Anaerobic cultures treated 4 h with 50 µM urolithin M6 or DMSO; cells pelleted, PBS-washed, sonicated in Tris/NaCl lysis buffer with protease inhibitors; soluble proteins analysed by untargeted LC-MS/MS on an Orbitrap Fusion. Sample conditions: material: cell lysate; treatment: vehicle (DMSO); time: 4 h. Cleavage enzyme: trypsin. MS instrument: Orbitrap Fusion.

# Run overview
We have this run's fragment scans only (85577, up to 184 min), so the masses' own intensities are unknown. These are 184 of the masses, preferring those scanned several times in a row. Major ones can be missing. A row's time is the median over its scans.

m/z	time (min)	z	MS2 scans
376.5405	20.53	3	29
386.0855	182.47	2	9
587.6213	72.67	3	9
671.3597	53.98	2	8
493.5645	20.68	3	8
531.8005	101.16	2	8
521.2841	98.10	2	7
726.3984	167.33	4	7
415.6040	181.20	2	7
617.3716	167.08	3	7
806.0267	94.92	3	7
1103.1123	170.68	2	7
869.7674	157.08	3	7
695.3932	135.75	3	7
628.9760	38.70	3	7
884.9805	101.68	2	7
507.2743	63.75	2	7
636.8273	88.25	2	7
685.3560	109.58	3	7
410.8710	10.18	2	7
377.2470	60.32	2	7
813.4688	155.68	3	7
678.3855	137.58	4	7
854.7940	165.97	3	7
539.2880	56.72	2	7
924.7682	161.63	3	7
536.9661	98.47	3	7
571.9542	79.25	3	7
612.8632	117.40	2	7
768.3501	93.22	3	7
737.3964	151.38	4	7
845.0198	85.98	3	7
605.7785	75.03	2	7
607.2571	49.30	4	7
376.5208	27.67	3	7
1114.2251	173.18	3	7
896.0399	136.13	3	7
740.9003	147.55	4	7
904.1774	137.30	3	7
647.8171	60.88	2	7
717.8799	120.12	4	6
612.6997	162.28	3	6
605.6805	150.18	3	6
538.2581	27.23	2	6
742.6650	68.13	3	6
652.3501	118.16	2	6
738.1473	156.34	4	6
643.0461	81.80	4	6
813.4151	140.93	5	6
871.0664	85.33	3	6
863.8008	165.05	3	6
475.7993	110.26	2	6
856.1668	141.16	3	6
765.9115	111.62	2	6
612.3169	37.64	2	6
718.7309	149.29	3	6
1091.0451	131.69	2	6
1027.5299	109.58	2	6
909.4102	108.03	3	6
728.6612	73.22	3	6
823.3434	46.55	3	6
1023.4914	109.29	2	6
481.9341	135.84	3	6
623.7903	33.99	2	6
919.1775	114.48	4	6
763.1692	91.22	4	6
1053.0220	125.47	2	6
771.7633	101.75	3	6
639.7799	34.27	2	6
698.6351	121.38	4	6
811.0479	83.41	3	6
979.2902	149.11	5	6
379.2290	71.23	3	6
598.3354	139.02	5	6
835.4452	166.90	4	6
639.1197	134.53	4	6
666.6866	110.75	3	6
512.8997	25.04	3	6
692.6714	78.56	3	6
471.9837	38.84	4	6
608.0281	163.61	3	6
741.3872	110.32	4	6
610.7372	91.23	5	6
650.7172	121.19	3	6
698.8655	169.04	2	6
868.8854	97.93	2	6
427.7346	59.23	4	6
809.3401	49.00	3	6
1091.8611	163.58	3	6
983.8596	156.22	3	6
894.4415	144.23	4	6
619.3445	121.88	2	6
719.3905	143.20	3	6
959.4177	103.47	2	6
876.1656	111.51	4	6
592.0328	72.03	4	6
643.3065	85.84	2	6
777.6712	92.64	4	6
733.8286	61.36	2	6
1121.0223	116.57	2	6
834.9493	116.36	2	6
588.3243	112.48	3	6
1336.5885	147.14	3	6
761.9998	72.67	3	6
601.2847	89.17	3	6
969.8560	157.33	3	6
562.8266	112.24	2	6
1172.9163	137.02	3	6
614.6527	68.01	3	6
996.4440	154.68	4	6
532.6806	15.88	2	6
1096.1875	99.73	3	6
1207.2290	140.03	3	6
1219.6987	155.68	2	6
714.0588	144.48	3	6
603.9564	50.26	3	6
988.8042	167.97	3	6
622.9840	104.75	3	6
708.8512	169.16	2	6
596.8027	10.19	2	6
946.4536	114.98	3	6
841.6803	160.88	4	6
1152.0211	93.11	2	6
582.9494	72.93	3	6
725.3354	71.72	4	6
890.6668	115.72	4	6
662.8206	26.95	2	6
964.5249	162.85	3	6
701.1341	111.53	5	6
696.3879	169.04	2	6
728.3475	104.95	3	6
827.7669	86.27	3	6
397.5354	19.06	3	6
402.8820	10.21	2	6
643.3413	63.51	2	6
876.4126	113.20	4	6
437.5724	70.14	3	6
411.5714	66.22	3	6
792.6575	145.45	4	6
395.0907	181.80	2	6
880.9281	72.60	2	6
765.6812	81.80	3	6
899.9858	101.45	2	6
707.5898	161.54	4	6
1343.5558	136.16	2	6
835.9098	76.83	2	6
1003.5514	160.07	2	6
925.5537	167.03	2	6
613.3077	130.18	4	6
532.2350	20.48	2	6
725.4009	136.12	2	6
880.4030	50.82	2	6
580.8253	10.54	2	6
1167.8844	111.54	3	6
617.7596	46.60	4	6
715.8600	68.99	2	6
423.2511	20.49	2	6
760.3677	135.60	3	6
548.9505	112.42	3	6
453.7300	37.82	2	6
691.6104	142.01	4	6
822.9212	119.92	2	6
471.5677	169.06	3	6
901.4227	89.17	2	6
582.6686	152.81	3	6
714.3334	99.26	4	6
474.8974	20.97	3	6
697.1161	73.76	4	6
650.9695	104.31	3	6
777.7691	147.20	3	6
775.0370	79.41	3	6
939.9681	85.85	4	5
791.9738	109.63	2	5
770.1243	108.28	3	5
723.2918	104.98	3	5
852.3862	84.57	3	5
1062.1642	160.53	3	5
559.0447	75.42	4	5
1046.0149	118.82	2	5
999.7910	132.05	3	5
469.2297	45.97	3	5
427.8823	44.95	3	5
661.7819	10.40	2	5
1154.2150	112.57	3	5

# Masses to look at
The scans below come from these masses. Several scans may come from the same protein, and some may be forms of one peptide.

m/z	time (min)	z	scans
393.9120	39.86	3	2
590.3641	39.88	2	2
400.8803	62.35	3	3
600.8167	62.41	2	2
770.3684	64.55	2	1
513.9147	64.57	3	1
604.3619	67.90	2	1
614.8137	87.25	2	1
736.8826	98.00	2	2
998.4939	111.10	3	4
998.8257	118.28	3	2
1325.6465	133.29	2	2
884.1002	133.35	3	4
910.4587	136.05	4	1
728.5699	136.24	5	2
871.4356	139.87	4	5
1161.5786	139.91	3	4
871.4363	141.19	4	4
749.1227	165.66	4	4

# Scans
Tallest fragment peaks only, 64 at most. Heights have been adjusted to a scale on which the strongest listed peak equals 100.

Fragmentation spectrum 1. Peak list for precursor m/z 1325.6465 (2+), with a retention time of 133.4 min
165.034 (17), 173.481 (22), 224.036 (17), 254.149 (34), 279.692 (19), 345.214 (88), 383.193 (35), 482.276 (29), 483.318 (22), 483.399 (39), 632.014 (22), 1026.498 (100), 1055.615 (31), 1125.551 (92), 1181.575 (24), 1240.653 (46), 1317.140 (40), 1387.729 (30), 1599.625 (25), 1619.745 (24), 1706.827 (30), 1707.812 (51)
Annotated peaks:
  254.15 b3-H2O
  345.21 y3
  383.19 b4-H2O
  482.28 y4
  1026.50 y18++
  1125.55 y20++
  1181.58 y21-NH3++
  1240.65 y11
  1317.14 parent-NH3++
  1387.73 y12
  1706.83 y15
Proposed peptide: GITEPTPTFSAC[+58.0055]FGQAFLELHPTK (0.90)

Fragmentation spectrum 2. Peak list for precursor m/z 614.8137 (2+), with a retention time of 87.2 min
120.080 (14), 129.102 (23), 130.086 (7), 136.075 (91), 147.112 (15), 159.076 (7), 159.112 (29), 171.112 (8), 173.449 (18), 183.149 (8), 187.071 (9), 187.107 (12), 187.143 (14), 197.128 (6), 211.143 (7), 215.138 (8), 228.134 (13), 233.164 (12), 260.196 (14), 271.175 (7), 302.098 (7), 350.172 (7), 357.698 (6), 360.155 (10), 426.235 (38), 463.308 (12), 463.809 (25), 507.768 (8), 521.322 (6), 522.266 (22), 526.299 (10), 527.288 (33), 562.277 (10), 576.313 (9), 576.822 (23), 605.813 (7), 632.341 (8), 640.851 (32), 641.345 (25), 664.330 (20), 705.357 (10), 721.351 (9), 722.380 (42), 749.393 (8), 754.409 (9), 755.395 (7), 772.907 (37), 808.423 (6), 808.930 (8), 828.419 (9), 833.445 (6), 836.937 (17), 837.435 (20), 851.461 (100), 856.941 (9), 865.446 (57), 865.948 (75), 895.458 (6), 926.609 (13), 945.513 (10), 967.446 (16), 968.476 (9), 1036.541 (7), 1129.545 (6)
Annotated peaks:
  129.10 y1-H2O
  130.09 y1-NH3
  136.08 imm. Y
  147.11 y1
  187.11 a2
  350.17 a3
  360.16 b3-H2O
  426.24 y7++
  507.77 y8++
  526.30 y4
  576.31 int. PIDHI
  605.81 parent-H2O++
  705.36 int. PIDHIE
  754.41 y6
  833.45 y7-H2O
  851.46 y7
  1129.55 y9
Proposed peptide: VS[Formyl]YPIDHIEK (0.60); alternatively [Formyl]-VSYPIDHIEK (0.25)
These differ only in where the modification sits.

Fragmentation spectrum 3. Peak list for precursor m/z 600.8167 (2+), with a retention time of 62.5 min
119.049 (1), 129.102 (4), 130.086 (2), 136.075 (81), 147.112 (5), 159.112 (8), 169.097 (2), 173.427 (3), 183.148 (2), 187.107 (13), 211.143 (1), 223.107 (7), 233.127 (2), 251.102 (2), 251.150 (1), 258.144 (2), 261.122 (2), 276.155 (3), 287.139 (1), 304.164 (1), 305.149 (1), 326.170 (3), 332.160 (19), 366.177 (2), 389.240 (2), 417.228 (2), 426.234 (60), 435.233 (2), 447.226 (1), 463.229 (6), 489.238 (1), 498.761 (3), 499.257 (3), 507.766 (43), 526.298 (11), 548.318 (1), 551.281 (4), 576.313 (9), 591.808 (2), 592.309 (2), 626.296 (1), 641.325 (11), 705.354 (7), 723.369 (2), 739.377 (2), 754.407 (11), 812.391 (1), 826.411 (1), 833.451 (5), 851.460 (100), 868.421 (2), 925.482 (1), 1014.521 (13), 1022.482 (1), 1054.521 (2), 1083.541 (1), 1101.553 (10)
Annotated peaks:
  129.10 y1-H2O
  130.09 y1-NH3
  136.08 imm. Y
  147.11 y1
  159.11 a2
  169.10 b2-H2O
  183.15 int. PI-CO
  187.11 b2
  211.14 int. PI
  223.11 int. SY-CO
  233.13 int. YP-CO
  251.10 int. SY
  251.15 int. HI
  258.14 y2-H2O
  261.12 int. YP
  276.16 y2
  326.17 int. PID
  332.16 b3-H2O
  366.18 int. IDH
  389.24 y3
  417.23 y7-H2O++
  426.23 y7++
  447.23 b4
  463.23 int. PIDH
  498.76 y8-H2O++
  499.26 y8-NH3++
  507.77 y8++
  526.30 y4
  551.28 y9++
  576.31 int. PIDHI
  591.81 parent-H2O++
  592.31 parent-NH3++
  641.33 y5
  705.35 int. PIDHIE
  754.41 y6
  812.39 b7
  833.45 y7-H2O
  851.46 y7
  925.48 b8
  1014.52 y8
  1054.52 b9
  1083.54 y9-H2O
  1101.55 y9
Proposed peptide: VSYPIDHIEK (0.99)

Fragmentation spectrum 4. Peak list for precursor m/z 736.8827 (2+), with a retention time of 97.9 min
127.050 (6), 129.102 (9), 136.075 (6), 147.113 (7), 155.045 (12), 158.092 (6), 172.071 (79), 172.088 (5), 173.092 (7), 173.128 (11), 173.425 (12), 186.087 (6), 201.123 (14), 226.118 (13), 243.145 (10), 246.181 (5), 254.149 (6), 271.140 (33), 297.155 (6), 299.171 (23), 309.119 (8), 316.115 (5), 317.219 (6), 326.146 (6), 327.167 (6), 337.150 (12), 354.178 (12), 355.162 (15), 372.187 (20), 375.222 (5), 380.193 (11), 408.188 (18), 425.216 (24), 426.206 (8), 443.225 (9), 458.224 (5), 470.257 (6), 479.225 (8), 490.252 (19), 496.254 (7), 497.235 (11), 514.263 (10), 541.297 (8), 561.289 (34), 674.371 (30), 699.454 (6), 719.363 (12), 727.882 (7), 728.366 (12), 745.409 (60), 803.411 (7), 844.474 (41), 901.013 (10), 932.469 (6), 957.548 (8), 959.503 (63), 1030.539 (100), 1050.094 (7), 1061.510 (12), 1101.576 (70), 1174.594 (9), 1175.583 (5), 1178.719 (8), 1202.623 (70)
Annotated peaks:
  129.10 y1-H2O
  147.11 y1
  158.09 a2
  186.09 b2
  299.17 b3
  372.19 y4-H2O
  458.22 y9-NH3++
  541.30 b5
  719.36 y7
  727.88 parent-H2O++
  728.37 parent-NH3++
  932.47 y9
  1061.51 y10
  1174.59 y11
Proposed peptide: NALLENVTLDADGK (0.90)

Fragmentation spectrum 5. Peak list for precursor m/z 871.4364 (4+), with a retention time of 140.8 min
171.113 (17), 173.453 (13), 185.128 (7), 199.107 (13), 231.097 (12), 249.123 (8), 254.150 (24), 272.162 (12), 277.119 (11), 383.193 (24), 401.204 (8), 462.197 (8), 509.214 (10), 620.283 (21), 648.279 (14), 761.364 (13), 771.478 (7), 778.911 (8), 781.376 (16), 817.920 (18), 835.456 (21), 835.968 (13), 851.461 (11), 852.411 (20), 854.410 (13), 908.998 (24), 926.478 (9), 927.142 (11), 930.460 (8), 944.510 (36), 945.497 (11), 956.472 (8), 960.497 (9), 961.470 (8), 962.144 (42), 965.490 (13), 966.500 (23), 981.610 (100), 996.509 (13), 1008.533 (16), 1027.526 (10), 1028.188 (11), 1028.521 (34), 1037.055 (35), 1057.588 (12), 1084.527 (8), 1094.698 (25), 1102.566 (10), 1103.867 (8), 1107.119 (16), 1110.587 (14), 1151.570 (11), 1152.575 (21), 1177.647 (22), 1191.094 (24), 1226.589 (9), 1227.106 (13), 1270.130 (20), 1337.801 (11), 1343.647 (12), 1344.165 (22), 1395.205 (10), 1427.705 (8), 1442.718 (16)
Annotated peaks:
  171.11 b2
  199.11 int. PT
  231.10 int. TE
  249.12 int. TF
  254.15 b3-H2O
  272.16 b3
  383.19 b4-H2O
  401.20 b4
  778.91 y13++
  835.46 y14++
  851.46 y7
  909.00 y15++
  926.48 b9-H2O
  944.51 y16++
  962.14 y25+++
  1008.53 y17++
  1028.19 y27+++
  1028.52 y18-NH3++
  1037.06 y18++
  1084.53 b11-H2O
  1110.59 y19++
  1177.65 y10
  1191.09 y20++
  1270.13 y22++
  1343.65 y23++
  1442.72 y25++
Proposed peptide: GITEPTPTFSAC[+58.0055]FGQAFLELHPTKYAEELVK (0.90)

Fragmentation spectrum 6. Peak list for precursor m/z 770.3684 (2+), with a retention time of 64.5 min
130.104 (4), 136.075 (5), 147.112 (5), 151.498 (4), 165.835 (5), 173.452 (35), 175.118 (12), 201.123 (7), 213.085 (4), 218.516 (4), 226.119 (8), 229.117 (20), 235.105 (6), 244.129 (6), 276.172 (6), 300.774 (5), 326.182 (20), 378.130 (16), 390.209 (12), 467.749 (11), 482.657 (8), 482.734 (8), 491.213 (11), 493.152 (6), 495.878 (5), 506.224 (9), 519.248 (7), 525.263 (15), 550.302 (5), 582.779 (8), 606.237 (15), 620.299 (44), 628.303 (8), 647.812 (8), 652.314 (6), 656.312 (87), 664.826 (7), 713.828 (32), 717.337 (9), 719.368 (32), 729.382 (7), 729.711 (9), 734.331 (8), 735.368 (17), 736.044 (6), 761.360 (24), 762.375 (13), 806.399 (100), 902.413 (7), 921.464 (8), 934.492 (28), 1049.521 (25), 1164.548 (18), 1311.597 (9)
Annotated peaks:
  175.12 y1
  201.12 a2
  229.12 b2
  244.13 int. DK
  378.13 int. DFD
  390.21 y3
  467.75 y8++
  491.21 b4
  493.15 int. DFDD
  506.22 int. FDDK
  519.25 y4
  525.26 y9++
  582.78 y10++
  606.24 b5
  620.30 y5
  656.31 y11++
  713.83 y12++
  719.37 y6
  734.33 b6
  761.36 parent-H2O++
  806.40 y7
  902.41 b8-H2O
  934.49 y8
  1049.52 y9
  1164.55 y10
  1311.60 y11
Proposed peptide: IDFDDKSVTENTR (0.99)

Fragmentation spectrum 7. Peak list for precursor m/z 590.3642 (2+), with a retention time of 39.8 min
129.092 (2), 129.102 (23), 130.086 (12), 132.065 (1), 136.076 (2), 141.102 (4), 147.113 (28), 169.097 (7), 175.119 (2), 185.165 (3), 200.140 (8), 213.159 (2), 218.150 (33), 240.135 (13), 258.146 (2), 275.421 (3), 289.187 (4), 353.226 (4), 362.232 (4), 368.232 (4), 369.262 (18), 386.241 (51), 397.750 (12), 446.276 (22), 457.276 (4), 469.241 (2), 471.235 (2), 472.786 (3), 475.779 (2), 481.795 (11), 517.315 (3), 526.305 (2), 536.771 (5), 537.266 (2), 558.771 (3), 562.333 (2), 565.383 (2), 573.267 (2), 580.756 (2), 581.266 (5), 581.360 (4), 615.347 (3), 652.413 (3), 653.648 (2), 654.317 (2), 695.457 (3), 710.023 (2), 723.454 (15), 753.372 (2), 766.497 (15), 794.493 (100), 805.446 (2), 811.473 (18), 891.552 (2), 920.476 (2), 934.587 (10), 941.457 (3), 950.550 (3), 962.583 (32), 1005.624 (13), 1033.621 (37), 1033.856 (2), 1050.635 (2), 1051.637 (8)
Annotated peaks:
  129.10 y1-H2O
  130.09 y1-NH3
  141.10 int. AP-CO
  147.11 y1
  169.10 int. AP
  185.17 a2
  200.14 y2-H2O
  213.16 b2
  218.15 y2
  240.14 int. AAP
  258.15 int. VSA
  289.19 y3
  353.23 b7-H2O++
  362.23 b7++
  368.23 y4-H2O
  369.26 b3
  386.24 y4
  397.75 b8++
  446.28 b9++
  457.28 y5
  472.79 b10-H2O++
  475.78 y10-NH3++
  481.80 b10++
  517.32 b11++
  565.38 b5
  581.36 parent-H2O++
  615.35 y7
  652.41 b6
  695.46 a7
  723.45 b7
  766.50 a8
  794.49 b8
  811.47 y9
  891.55 b9
  934.59 a10
  950.55 y10-NH3
  962.58 b10
  1005.62 a11
  1033.62 b11
Proposed peptide: IVRPVSAAPAAK (0.99)

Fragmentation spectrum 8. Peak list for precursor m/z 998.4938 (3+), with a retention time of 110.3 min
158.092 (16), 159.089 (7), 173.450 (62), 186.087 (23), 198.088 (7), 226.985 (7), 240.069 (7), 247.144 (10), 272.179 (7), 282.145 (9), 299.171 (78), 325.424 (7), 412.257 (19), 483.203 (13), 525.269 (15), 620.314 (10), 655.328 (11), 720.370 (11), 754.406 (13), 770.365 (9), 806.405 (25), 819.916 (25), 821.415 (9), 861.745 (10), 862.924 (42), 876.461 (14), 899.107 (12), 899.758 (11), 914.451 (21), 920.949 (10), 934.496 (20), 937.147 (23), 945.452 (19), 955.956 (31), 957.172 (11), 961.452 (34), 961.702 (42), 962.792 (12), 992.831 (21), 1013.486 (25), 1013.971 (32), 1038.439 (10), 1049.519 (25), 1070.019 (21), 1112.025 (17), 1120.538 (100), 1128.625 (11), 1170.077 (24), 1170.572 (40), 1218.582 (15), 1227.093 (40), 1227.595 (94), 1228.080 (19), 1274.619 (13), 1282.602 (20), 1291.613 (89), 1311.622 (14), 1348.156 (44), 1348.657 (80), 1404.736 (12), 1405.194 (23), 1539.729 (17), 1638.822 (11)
Compared with scan 6, this peptide measures about 1453.74 Da heavier. Shared peaks include scan 6's y7, y8, y9, y9++ and y11.
Annotated peaks:
  158.09 a2
  186.09 b2
  282.15 b3-NH3
  299.17 b3
  412.26 b4
  525.27 y9++
  754.41 b7
  770.37 y13++
  806.41 y7
  862.92 y15++
  899.11 y24+++
  934.50 y8
  955.96 y17++
  992.83 parent-NH3+++
  1013.49 y18++
  1049.52 y9
  1070.02 y19++
  1112.03 y20-NH3++
  1120.54 y20++
  1170.08 y21++
  1170.57 y21++ isotope
  1218.58 y22-NH3++
  1227.09 y22++
  1227.60 y22++ isotope
  1282.60 y23-H2O++
  1291.61 y23++
  1311.62 y11
  1348.16 y24++
  1348.66 y24++ isotope
  1539.73 y13
Proposed peptide: NALLENVTLDADGKIDFDDKSVTENTR (0.99)

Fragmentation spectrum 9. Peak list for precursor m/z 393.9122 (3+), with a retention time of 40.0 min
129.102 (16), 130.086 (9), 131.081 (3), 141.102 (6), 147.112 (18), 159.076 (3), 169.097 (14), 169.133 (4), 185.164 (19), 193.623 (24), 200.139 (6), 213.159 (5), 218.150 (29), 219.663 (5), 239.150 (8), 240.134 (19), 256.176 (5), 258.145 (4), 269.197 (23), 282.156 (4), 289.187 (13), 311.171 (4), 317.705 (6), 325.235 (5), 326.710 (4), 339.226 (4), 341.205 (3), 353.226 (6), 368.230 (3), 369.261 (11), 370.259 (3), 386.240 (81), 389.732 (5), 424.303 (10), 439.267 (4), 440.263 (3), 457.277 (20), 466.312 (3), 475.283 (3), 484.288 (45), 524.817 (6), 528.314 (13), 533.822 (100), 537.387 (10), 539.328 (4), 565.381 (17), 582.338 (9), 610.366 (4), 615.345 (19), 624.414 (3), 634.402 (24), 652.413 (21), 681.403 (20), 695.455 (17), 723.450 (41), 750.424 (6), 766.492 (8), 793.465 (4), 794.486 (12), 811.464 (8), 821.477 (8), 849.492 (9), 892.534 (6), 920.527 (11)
The same neutral mass as scan 7, at another charge and at about the same time. Recurring here: scan 7's b8, y1, y2, y3, y4, y5, y7 and y9.
Annotated peaks:
  129.10 y1-H2O
  130.09 y1-NH3
  131.08 int. SA-CO
  141.10 int. AP-CO
  147.11 y1
  159.08 int. SA
  169.10 int. AP
  185.16 a2
  193.62 y4++
  200.14 y2-H2O
  213.16 b2
  218.15 y2
  240.13 int. AAP
  256.18 int. VR
  258.15 int. VSA
  289.19 y3
  311.17 int. AAPA
  317.71 b6-H2O++
  326.71 b6++
  353.23 b7-H2O++
  368.23 y4-H2O
  369.26 b3
  386.24 y4
  440.26 int. RPVS
  457.28 y5
  466.31 b4
  475.28 y10-H2O++
  484.29 y10++
  524.82 y11-H2O++
  528.31 y6
  533.82 y11++
  537.39 a5
  565.38 b5
  615.35 y7
  624.41 a6
  634.40 b6-H2O
  652.41 b6
  695.46 a7
  723.45 b7
  766.49 a8
  794.49 b8
  811.46 y9
Proposed peptide: IVRPVSAAPAAK (0.99)

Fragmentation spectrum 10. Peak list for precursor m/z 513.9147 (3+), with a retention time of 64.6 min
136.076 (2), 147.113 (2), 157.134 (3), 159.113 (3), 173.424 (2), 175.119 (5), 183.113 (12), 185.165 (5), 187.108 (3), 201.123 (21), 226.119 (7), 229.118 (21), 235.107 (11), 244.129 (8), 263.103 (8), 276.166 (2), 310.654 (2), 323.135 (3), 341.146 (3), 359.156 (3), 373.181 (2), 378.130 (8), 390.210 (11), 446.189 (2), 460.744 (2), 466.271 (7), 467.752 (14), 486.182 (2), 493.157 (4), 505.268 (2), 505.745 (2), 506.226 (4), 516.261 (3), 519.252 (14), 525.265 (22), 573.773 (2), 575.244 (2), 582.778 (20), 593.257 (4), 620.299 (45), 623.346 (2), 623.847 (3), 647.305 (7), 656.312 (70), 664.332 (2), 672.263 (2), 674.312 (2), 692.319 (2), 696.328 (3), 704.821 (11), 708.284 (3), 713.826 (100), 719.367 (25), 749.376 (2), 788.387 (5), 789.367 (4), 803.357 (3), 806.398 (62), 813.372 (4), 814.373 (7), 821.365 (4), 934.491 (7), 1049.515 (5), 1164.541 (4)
Same neutral mass as scan 6, in a different charge state and at about the same time. Recurring here: that scan's y8, y8++, y9, y9++, y10, y10++, y11++ and y12++.
Annotated peaks:
  159.11 int. SV-CO
  175.12 y1
  187.11 int. SV
  201.12 a2
  229.12 b2
  235.11 int. DF-CO
  244.13 int. DK
  263.10 int. DF
  276.17 y2
  310.65 y5++
  359.16 b6-NH3++
  373.18 y3-NH3
  378.13 int. DFD
  390.21 y3
  446.19 int. DDKS
  467.75 y8++
  493.16 int. DFDD
  506.23 int. FDDK
  516.26 y9-H2O++
  519.25 y4
  525.27 y9++
  573.77 y10-H2O++
  582.78 y10++
  620.30 y5
  647.31 y11-H2O++
  656.31 y11++
  674.31 b12-H2O++
  704.82 y12-H2O++
  713.83 y12++
  719.37 y6
  788.39 y7-H2O
  789.37 y7-NH3
  803.36 b7-H2O
  806.40 y7
  821.37 b7
  934.49 y8
  1049.52 y9
  1164.54 y10
Proposed peptide: IDFDDKSVTENTR (0.99)

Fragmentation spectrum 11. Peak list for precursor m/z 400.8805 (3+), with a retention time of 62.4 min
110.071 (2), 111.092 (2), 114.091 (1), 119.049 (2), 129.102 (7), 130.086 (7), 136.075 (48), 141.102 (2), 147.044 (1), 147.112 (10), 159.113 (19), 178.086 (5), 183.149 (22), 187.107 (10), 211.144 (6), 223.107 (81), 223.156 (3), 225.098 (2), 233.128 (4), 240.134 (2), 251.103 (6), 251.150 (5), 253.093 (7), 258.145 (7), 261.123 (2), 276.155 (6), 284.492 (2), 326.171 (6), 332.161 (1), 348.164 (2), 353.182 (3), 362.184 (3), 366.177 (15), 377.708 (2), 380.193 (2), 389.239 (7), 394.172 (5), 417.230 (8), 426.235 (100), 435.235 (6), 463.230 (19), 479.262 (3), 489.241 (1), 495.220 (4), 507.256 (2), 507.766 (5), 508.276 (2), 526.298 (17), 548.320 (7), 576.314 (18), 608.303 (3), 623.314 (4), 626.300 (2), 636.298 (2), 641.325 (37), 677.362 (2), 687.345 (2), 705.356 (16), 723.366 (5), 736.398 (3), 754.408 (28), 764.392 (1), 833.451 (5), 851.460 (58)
Same neutral mass as scan 3, in a different charge state and at about the same time. Shared peaks include that scan's y2, y3, y4, y5, y6, y7, y7++ and y8++.
Annotated peaks:
  110.07 imm. H
  129.10 y1-H2O
  130.09 y1-NH3
  136.08 imm. Y
  147.11 y1
  159.11 a2
  183.15 int. PI-CO
  187.11 b2
  211.14 int. PI
  223.11 int. SY-CO
  223.16 int. HI-CO
  225.10 int. DH-CO
  233.13 int. YP-CO
  251.10 int. SY
  251.15 int. HI
  253.09 int. DH
  258.15 y2-H2O
  261.12 int. YP
  276.16 y2
  284.49 y7+++
  326.17 int. PID
  332.16 b3-H2O
  362.18 int. HIE-H2O
  366.18 int. IDH
  377.71 y6++
  380.19 int. HIE
  389.24 y3
  417.23 y7-H2O++
  426.24 y7++
  463.23 int. PIDH
  479.26 int. IDHI
  495.22 int. DHIE
  507.77 y8++
  526.30 y4
  576.31 int. PIDHI
  623.31 y5-H2O
  641.33 y5
  705.36 int. PIDHIE
  736.40 y6-H2O
  754.41 y6
  833.45 y7-H2O
  851.46 y7
Proposed peptide: VSYPIDHIEK (0.99)

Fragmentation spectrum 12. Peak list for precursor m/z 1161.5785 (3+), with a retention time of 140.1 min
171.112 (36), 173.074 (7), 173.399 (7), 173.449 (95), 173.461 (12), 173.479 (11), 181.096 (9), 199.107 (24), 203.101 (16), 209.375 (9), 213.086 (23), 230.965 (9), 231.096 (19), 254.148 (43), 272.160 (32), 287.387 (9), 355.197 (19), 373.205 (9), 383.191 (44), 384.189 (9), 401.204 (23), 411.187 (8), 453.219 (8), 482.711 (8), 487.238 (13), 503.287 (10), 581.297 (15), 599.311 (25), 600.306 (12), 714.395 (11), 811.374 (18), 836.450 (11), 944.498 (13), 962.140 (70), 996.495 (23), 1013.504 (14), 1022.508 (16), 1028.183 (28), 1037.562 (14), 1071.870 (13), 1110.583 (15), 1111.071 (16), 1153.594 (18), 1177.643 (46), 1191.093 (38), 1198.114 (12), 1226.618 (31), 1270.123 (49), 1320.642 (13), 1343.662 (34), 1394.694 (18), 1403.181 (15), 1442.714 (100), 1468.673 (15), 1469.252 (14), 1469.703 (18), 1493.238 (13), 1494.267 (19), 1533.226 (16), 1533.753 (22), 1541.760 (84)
Same neutral mass as scan 5, at another charge. Recurring here: scan 5's b3, b4, y10, y19++, y20++, y22++, y23++ and y25++.
Annotated peaks:
  171.11 b2
  181.10 int. PT-H2O
  199.11 int. PT
  203.10 int. TE-CO
  213.09 int. TE-H2O
  231.10 int. TE
  254.15 b3-H2O
  272.16 b3
  373.21 a4
  383.19 b4-H2O
  401.20 b4
  503.29 int. FLEL
  581.30 b6-H2O
  599.31 b6
  714.40 y12++
  1013.50 b10-H2O
  1110.58 y19++
  1177.64 y10
  1191.09 y20++
  1226.62 y21++
  1270.12 y22++
  1343.66 y23++
  1442.71 y25++
  1493.24 y26++
  1541.76 y27++
Proposed peptide: GITEPTPTFSAC[+58.0055]FGQAFLELHPTKYAEELVK (0.90)

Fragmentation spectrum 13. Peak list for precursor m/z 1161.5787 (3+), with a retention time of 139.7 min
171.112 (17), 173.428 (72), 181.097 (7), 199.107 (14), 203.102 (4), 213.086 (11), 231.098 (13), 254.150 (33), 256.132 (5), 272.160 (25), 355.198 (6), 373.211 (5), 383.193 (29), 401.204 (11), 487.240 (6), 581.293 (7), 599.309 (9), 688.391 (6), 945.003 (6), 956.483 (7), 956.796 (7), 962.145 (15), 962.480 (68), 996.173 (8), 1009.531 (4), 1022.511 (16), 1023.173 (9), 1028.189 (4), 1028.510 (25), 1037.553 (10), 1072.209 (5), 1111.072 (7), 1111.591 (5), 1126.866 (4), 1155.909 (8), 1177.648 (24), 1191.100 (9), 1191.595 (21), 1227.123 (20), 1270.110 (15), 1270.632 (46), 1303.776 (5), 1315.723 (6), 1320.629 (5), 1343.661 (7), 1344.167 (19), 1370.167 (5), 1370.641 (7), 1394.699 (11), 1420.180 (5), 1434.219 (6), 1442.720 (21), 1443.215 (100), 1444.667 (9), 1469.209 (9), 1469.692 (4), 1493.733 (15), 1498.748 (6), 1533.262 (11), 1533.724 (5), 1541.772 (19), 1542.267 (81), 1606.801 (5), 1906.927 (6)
Same precursor as scan 12 and at about the same time. Shared peaks include scan 12's b3, b4, b6, y10, y20++, y23++, y25++ and y27++.
Annotated peaks:
  171.11 b2
  254.15 b3-H2O
  272.16 b3
  373.21 a4
  383.19 b4-H2O
  401.20 b4
  581.29 b6-H2O
  599.31 b6
  688.39 y6
  1155.91 parent-NH3+++
  1177.65 y10
  1191.10 y20++
  1191.60 y20++ isotope
  1343.66 y23++
  1344.17 y23++ isotope
  1434.22 y25-NH3++
  1442.72 y25++
  1533.26 y27-NH3++
  1541.77 y27++
Proposed peptide: GITEPTPTFSAC[+58.0055]FGQAFLELHPTKYAEELVK (0.90)

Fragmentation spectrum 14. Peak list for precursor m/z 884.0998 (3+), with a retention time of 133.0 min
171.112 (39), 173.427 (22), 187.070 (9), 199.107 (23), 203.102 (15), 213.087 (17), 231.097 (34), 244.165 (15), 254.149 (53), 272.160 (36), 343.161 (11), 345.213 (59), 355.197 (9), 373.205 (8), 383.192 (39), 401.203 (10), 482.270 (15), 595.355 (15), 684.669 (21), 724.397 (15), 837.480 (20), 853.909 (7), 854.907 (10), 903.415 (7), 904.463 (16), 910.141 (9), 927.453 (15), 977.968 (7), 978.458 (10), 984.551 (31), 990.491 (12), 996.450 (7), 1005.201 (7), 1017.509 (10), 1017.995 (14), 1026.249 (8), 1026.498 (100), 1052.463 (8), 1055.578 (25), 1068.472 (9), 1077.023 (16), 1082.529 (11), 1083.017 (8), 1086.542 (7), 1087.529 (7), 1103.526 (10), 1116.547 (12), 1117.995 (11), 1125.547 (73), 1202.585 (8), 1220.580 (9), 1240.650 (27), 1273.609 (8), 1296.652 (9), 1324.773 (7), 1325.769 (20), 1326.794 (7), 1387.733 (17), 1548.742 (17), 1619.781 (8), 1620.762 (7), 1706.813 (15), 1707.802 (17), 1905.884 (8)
The same neutral mass as scan 1, at another charge and at about the same time. Recurring here: that scan's y3, y4, y12, y15, y18++ and y20++.
Annotated peaks:
  171.11 b2
  199.11 int. PT
  203.10 int. TE-CO
  213.09 int. TE-H2O
  231.10 int. TE
  244.17 a3
  254.15 b3-H2O
  272.16 b3
  345.21 y3
  373.21 a4
  383.19 b4-H2O
  401.20 b4
  482.27 y4
  595.36 y5
  724.40 y6
  837.48 y7
  853.91 y15++
  927.45 y16++
  977.97 y17++
  984.55 y8
  1026.50 y18++
  1055.58 y9
  1077.02 y19++
  1116.55 y20-H2O++
  1125.55 y20++
  1387.73 y12
  1548.74 y13
  1619.78 y14
  1706.81 y15
  1707.80 y15 isotope
Proposed peptide: GITEPTPTFSAC[+58.0055]FGQAFLELHPTK (0.90)

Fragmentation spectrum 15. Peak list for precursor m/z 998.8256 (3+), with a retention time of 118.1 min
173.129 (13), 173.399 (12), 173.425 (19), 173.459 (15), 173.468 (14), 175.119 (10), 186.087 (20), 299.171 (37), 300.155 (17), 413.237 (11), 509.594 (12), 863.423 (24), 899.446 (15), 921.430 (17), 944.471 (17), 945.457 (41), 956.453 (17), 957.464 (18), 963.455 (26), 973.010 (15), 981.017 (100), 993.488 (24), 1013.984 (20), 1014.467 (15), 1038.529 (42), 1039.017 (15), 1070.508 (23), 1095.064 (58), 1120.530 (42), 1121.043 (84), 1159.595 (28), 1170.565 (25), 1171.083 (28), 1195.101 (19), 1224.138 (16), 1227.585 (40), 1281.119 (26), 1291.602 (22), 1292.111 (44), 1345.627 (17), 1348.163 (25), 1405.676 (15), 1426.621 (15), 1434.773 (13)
Annotated peaks:
  175.12 y1
  186.09 b2
  299.17 b3
  300.16 int. LDA
  863.42 y15++
  956.45 y17++
  1070.51 y19++
  1121.04 y20++
  1170.57 y21++
  1227.59 y22++
  1292.11 y23++
Proposed peptide: NALLENVTLDADGKIDFDDKSVTEN[Deamidated]TR (0.45)

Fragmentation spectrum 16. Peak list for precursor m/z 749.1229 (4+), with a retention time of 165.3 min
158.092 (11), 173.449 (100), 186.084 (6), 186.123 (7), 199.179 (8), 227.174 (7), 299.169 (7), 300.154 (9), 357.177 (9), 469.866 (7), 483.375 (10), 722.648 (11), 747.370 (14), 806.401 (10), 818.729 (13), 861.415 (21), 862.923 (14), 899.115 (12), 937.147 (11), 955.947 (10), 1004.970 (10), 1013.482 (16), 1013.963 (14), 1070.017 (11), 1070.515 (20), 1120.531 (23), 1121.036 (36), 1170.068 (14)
The same neutral mass as scan 8, in a different charge state, but 55 min later. Shared peaks include scan 8's y7, y15++, y17++, y18++, y19++, y20++, y21++ and y24+++.
Annotated peaks:
  158.09 a2
  186.08 b2
  186.12 int. GK
  199.18 int. LL-CO
  227.17 int. LL
  299.17 b3
  300.15 int. LDA
  357.18 int. LEN
  747.37 y20+++
  806.40 y7
  861.42 y23+++
  862.92 y15++
  899.12 y24+++
  955.95 y17++
  1004.97 y18-NH3++
  1013.48 y18++
  1070.02 y19++
  1070.52 y19++ isotope
  1120.53 y20++
  1121.04 y20++ isotope
  1170.07 y21++
Proposed peptide: NALLENVTLDADGKIDFDDKSVTENTR (0.90)

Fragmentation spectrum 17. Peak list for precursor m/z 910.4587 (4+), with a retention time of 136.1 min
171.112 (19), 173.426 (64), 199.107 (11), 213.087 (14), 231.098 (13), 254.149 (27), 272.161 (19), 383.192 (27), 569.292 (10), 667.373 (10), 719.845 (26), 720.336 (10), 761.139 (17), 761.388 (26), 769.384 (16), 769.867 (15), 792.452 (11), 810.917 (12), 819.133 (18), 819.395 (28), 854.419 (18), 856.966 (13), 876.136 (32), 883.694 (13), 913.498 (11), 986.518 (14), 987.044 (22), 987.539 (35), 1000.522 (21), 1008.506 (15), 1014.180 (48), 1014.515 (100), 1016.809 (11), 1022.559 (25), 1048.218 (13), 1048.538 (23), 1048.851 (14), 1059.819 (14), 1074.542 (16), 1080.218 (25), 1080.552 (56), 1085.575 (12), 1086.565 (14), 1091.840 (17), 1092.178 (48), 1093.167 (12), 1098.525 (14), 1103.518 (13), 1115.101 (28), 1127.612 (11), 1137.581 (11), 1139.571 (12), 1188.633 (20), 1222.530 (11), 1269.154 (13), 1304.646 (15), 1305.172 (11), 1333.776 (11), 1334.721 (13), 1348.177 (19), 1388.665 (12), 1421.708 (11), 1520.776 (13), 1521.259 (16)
Against scan 5, this peptide measures about 156.09 Da heavier. Recurring here: that scan's b2 and b3. Moved by the same mass, divided by the ion's charge: scan 5's y13++ to 856.97 (y14++ here), y14++ to 913.50 (y15++ here), y15++ to 987.04 (y16++ here), y16++ to 1022.56 (y17++ here), y18++ to 1115.10 (y19++ here).
Annotated peaks:
  171.11 b2
  254.15 b3-H2O
  272.16 b3
  383.19 b4-H2O
  667.37 y11++
  792.45 y13++
  856.97 y14++
  913.50 y15++
  987.04 y16++
  987.54 y16++ isotope
  1014.18 y26+++
  1014.52 y26+++ isotope
  1022.56 y17++
  1080.22 y28+++
  1080.55 y28+++ isotope
  1115.10 y19++
  1188.63 y20++
  1269.15 y21++
  1304.65 y22++
  1348.18 y23++
  1421.71 y24++
  1520.78 y26++
Proposed peptide: GITEPTPTFSAC[+58.0055]FGQAFLELHPTKYAEELVKR (0.90)

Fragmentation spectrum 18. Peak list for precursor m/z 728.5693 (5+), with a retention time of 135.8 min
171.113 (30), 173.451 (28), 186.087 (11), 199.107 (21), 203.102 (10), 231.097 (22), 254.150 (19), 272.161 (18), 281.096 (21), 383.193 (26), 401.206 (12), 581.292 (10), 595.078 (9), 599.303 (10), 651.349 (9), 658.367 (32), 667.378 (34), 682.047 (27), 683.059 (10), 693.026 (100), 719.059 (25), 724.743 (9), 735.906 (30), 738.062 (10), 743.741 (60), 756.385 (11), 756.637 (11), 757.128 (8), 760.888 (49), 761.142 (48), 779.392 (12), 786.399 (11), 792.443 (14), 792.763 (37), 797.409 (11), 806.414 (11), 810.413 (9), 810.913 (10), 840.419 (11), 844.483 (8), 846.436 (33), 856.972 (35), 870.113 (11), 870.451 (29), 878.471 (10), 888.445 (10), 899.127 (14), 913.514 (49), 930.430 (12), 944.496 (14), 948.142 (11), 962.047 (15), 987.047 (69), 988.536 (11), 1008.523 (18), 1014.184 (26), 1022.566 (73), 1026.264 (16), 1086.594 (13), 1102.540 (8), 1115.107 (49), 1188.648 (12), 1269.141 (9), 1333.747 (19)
Same neutral mass as scan 17, in a different charge state and at about the same time. Shared peaks include that scan's y14++, y15++, y16++, y17++, y19++, y20++, y21++ and y26+++.
Annotated peaks:
  171.11 b2
  186.09 int. GQ
  199.11 int. PT
  203.10 int. TE-CO
  231.10 int. TE
  254.15 b3-H2O
  272.16 b3
  383.19 b4-H2O
  401.21 b4
  581.29 b6-H2O
  599.30 b6
  658.37 y16+++
  667.38 y11++
  682.05 y17+++
  735.91 y12++
  743.74 y19+++
  779.39 b8-H2O
  792.44 y13++
  792.76 y20+++
  797.41 b8
  844.48 y7
  846.44 y21+++
  856.97 y14++
  870.11 y22+++
  870.45 y22+++ isotope
  899.13 y23+++
  913.51 y15++
  948.14 y24+++
  987.05 y16++
  1014.18 y26+++
  1022.57 y17++
  1086.59 y18++
  1102.54 b11
  1115.11 y19++
  1188.65 y20++
  1269.14 y21++
  1333.75 y11
Proposed peptide: GITEPTPTFSAC[+58.0055]FGQAFLELHPTKYAEELVKR (0.90)

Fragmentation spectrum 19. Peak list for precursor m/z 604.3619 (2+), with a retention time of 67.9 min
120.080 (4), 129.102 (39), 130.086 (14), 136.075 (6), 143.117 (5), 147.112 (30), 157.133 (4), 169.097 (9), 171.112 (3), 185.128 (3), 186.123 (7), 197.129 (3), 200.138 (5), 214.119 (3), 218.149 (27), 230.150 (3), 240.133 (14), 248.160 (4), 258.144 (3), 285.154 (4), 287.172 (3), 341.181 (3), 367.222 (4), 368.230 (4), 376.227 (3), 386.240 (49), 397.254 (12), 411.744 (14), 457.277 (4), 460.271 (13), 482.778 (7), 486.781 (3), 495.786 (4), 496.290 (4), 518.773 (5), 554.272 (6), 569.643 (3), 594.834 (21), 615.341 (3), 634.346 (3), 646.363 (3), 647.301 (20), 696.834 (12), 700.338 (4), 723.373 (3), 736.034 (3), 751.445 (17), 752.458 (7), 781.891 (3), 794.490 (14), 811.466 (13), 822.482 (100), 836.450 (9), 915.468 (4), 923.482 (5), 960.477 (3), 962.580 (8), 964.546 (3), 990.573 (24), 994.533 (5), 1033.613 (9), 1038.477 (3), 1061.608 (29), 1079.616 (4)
Against scan 9, the neutral mass is about 27.99 Da heavier. The peaks in common include scan 9's y1, y2, y4, y5, y7 and y9. Moved by the same mass: that scan's b3 to 397.25, b7 to 751.45, b8 to 822.48.
Annotated peaks:
  129.10 y1-H2O
  130.09 y1-NH3
  147.11 y1
  169.10 int. AP
  197.13 int. PV
  200.14 y2-H2O
  218.15 y2
  240.13 int. AAP
  258.14 int. VSA
  367.22 b7-H2O++
  368.23 y4-H2O
  376.23 b7++
  386.24 y4
  397.25 b3
  411.74 b8++
  457.28 y5
  460.27 b9++
  486.78 b10-H2O++
  495.79 b10++
  496.29 b10++ isotope
  615.34 y7
  751.45 b7
  794.49 a8
  811.47 y9
  822.48 b8
  962.58 a10
  990.57 b10
  1033.61 a11
  1061.61 b11
Proposed peptide: [Formyl]-IVRPVSAAPAAK (0.85)

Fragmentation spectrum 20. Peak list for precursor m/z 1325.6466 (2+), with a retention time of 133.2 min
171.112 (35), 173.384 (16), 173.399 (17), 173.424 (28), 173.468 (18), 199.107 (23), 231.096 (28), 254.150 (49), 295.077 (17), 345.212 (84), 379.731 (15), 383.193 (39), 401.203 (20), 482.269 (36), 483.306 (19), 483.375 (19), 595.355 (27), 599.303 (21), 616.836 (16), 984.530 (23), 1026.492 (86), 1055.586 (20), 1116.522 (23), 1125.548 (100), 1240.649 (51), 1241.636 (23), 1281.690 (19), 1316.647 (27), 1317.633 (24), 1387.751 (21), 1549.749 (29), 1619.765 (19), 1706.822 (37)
The same precursor as scan 1 and at about the same time. The peaks in common include scan 1's y3, y4, y11, y12, y15, y18++ and y20++.
Annotated peaks:
  171.11 b2
  199.11 int. PT
  231.10 int. TE
  254.15 b3-H2O
  345.21 y3
  383.19 b4-H2O
  401.20 b4
  482.27 y4
  595.36 y5
  599.30 b6
  1026.49 y18++
  1055.59 y9
  1116.52 y20-H2O++
  1125.55 y20++
  1240.65 y11
  1316.65 parent-H2O++
  1387.75 y12
  1619.77 y14
  1706.82 y15
Proposed peptide: GITEPTPTFSAC[+58.0055]FGQAFLELHPTK (0.90)

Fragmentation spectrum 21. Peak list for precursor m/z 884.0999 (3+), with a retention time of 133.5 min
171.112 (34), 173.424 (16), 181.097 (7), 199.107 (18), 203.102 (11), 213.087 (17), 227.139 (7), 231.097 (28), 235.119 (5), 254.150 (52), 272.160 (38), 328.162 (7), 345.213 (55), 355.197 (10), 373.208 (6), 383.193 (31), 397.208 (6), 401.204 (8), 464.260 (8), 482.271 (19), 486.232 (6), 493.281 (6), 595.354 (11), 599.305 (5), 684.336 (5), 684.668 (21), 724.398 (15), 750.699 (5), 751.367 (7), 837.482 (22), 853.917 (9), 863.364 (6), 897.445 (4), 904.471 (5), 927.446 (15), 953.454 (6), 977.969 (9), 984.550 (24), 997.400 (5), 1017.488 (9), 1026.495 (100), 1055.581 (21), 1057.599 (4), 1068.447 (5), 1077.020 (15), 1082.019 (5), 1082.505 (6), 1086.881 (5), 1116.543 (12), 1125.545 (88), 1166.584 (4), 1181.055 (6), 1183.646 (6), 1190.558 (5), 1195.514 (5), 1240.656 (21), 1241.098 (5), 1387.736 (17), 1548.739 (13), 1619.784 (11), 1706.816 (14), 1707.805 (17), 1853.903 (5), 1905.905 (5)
The same precursor as scan 14 and at about the same time. Shared peaks include that scan's y14, y15, y15++, y16++, y17++, y18++, y19++ and y20++.
Annotated peaks:
  171.11 b2
  181.10 int. PT-H2O
  199.11 int. PT
  203.10 int. TE-CO
  213.09 int. TE-H2O
  231.10 int. TE
  235.12 int. HP
  254.15 b3-H2O
  272.16 b3
  345.21 y3
  373.21 a4
  383.19 b4-H2O
  397.21 int. PTPT
  401.20 b4
  464.26 y4-H2O
  482.27 y4
  595.35 y5
  599.31 b6
  724.40 y6
  837.48 y7
  853.92 y15++
  927.45 y16++
  977.97 y17++
  984.55 y8
  1017.49 y18-H2O++
  1026.50 y18++
  1055.58 y9
  1077.02 y19++
  1116.54 y20-H2O++
  1125.55 y20++
  1181.06 y21-H2O++
  1183.65 y10
  1240.66 y11
  1387.74 y12
  1548.74 y13
  1619.78 y14
  1706.82 y15
  1707.81 y15 isotope
Proposed peptide: GITEPTPTFSAC[+58.0055]FGQAFLELHPTK (0.90)

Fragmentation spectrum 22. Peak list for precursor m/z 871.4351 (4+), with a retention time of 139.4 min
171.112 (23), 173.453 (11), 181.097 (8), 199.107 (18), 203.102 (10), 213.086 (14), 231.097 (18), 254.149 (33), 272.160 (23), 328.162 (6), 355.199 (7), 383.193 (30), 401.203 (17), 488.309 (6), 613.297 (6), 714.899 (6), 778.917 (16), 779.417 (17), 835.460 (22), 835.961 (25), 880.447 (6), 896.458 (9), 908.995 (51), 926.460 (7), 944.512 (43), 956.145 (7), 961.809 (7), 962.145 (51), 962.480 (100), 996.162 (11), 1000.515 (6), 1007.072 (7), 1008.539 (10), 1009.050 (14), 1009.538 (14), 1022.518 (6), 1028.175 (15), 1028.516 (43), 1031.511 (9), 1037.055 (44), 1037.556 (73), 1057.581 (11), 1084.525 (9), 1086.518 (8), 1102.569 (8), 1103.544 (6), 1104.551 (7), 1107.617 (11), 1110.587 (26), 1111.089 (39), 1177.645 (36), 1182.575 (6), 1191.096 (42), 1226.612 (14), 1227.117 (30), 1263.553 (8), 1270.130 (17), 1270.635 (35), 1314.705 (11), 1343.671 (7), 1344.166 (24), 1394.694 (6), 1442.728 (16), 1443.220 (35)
Same neutral mass as scan 12, in a different charge state. Shared peaks include that scan's b3, b4, y10, y19++, y20++, y21++, y22++ and y23++.
Annotated peaks:
  171.11 b2
  181.10 int. PT-H2O
  199.11 int. PT
  203.10 int. TE-CO
  213.09 int. TE-H2O
  231.10 int. TE
  254.15 b3-H2O
  272.16 b3
  383.19 b4-H2O
  401.20 b4
  488.31 y4
  778.92 y13++
  779.42 y13++ isotope
  835.46 y14++
  835.96 y14++ isotope
  909.00 y15++
  926.46 b9-H2O
  944.51 y16++
  962.15 y25+++
  962.48 y25+++ isotope
  1008.54 y17++
  1028.18 y27+++
  1028.52 y27+++ isotope
  1031.51 b10
  1037.06 y18++
  1037.56 y18++ isotope
  1084.53 b11-H2O
  1110.59 y19++
  1111.09 y19++ isotope
  1177.65 y10
  1182.58 y20-NH3++
  1191.10 y20++
  1226.61 y21++
  1227.12 y21++ isotope
  1263.55 b12
  1270.13 y22++
  1270.64 y22++ isotope
  1314.71 y11
  1343.67 y23++
Proposed peptide: GITEPTPTFSAC[+58.0055]FGQAFLELHPTKYAEELVK (0.90)

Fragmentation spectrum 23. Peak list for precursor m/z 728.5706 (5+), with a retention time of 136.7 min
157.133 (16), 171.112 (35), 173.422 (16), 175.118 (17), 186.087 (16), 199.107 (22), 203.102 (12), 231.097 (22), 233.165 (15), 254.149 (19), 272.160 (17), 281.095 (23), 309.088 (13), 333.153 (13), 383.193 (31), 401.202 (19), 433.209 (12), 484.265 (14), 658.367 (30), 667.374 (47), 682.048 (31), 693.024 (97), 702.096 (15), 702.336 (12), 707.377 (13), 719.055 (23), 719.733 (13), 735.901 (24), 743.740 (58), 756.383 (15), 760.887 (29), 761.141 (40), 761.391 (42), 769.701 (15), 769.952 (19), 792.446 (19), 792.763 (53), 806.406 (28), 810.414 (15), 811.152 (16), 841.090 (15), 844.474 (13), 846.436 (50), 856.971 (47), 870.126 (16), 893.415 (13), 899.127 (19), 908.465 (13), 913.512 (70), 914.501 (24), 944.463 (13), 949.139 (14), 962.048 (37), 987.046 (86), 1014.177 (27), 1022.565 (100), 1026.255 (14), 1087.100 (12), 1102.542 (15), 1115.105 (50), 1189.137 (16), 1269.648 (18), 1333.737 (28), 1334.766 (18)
Same precursor as scan 18. The peaks in common include scan 18's y17+++, y19++, y19+++, y20+++, y21+++, y22+++, y23+++ and y26+++.
Annotated peaks:
  171.11 b2
  175.12 y1
  186.09 int. GQ
  199.11 int. PT
  203.10 int. TE-CO
  231.10 int. TE
  254.15 b3-H2O
  272.16 b3
  281.10 int. C[+58.0055]F-CO
  309.09 int. C[+58.0055]F
  333.15 int. FGQ
  383.19 b4-H2O
  401.20 b4
  433.21 int. PTFS
  658.37 y16+++
  667.37 y11++
  682.05 y17+++
  735.90 y12++
  743.74 y19+++
  792.45 y13++
  792.76 y20+++
  844.47 y7
  846.44 y21+++
  856.97 y14++
  870.13 y22+++
  899.13 y23+++
  913.51 y15++
  944.46 b9
  987.05 y16++
  1014.18 y26+++
  1022.57 y17++
  1102.54 b11
  1115.11 y19++
  1333.74 y11
Proposed peptide: GITEPTPTFSAC[+58.0055]FGQAFLELHPTKYAEELVKR (0.90)

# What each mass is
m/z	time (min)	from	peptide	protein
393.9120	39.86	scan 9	IVRPVSAAPAAK	pckA
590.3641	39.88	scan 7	IVRPVSAAPAAK	pckA
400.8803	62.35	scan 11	VSYPIDHIEK	pckA
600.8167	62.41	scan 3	VSYPIDHIEK	pckA
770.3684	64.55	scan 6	IDFDDKSVTENTR	pckA
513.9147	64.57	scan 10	IDFDDKSVTENTR	pckA
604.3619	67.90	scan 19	[Formyl]-IVRPVSAAPAAK	pckA
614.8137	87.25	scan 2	VS[Formyl]YPIDHIEK (site uncertain)	pckA
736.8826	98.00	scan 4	NALLENVTLDADGK	pckA
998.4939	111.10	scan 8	NALLENVTLDADGKIDFDDKSVTENTR	pckA
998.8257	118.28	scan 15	NALLENVTLDADGKIDFDDKSVTEN[Deamidated]TR (only a guess)	pckA, if the peptide is right
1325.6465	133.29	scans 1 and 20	GITEPTPTFSAC[+58.0055]FGQAFLELHPTK	pckA
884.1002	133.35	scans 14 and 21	GITEPTPTFSAC[+58.0055]FGQAFLELHPTK	pckA
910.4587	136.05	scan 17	GITEPTPTFSAC[+58.0055]FGQAFLELHPTKYAEELVKR	pckA
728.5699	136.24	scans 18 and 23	GITEPTPTFSAC[+58.0055]FGQAFLELHPTKYAEELVKR	pckA
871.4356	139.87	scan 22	GITEPTPTFSAC[+58.0055]FGQAFLELHPTKYAEELVK	pckA
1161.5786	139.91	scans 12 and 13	GITEPTPTFSAC[+58.0055]FGQAFLELHPTKYAEELVK	pckA
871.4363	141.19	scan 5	GITEPTPTFSAC[+58.0055]FGQAFLELHPTKYAEELVK	pckA
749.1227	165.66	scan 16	NALLENVTLDADGKIDFDDKSVTENTR	pckA

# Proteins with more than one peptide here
- Scans 1, 2, 3, 4, 5, 6, 7, 8, 9, 10, 11, 12, 13, 14, 16, 17, 18, 19, 20, 21, 22 and 23: 8 peptides of Phosphoenolpyruvate carboxykinase (ATP) (pckA, A0A3E2VHP9, Enterocloster citroniae). These scans cover residues 301-349 and 391-422 of its 534 residues. Scan 15 may belong here too.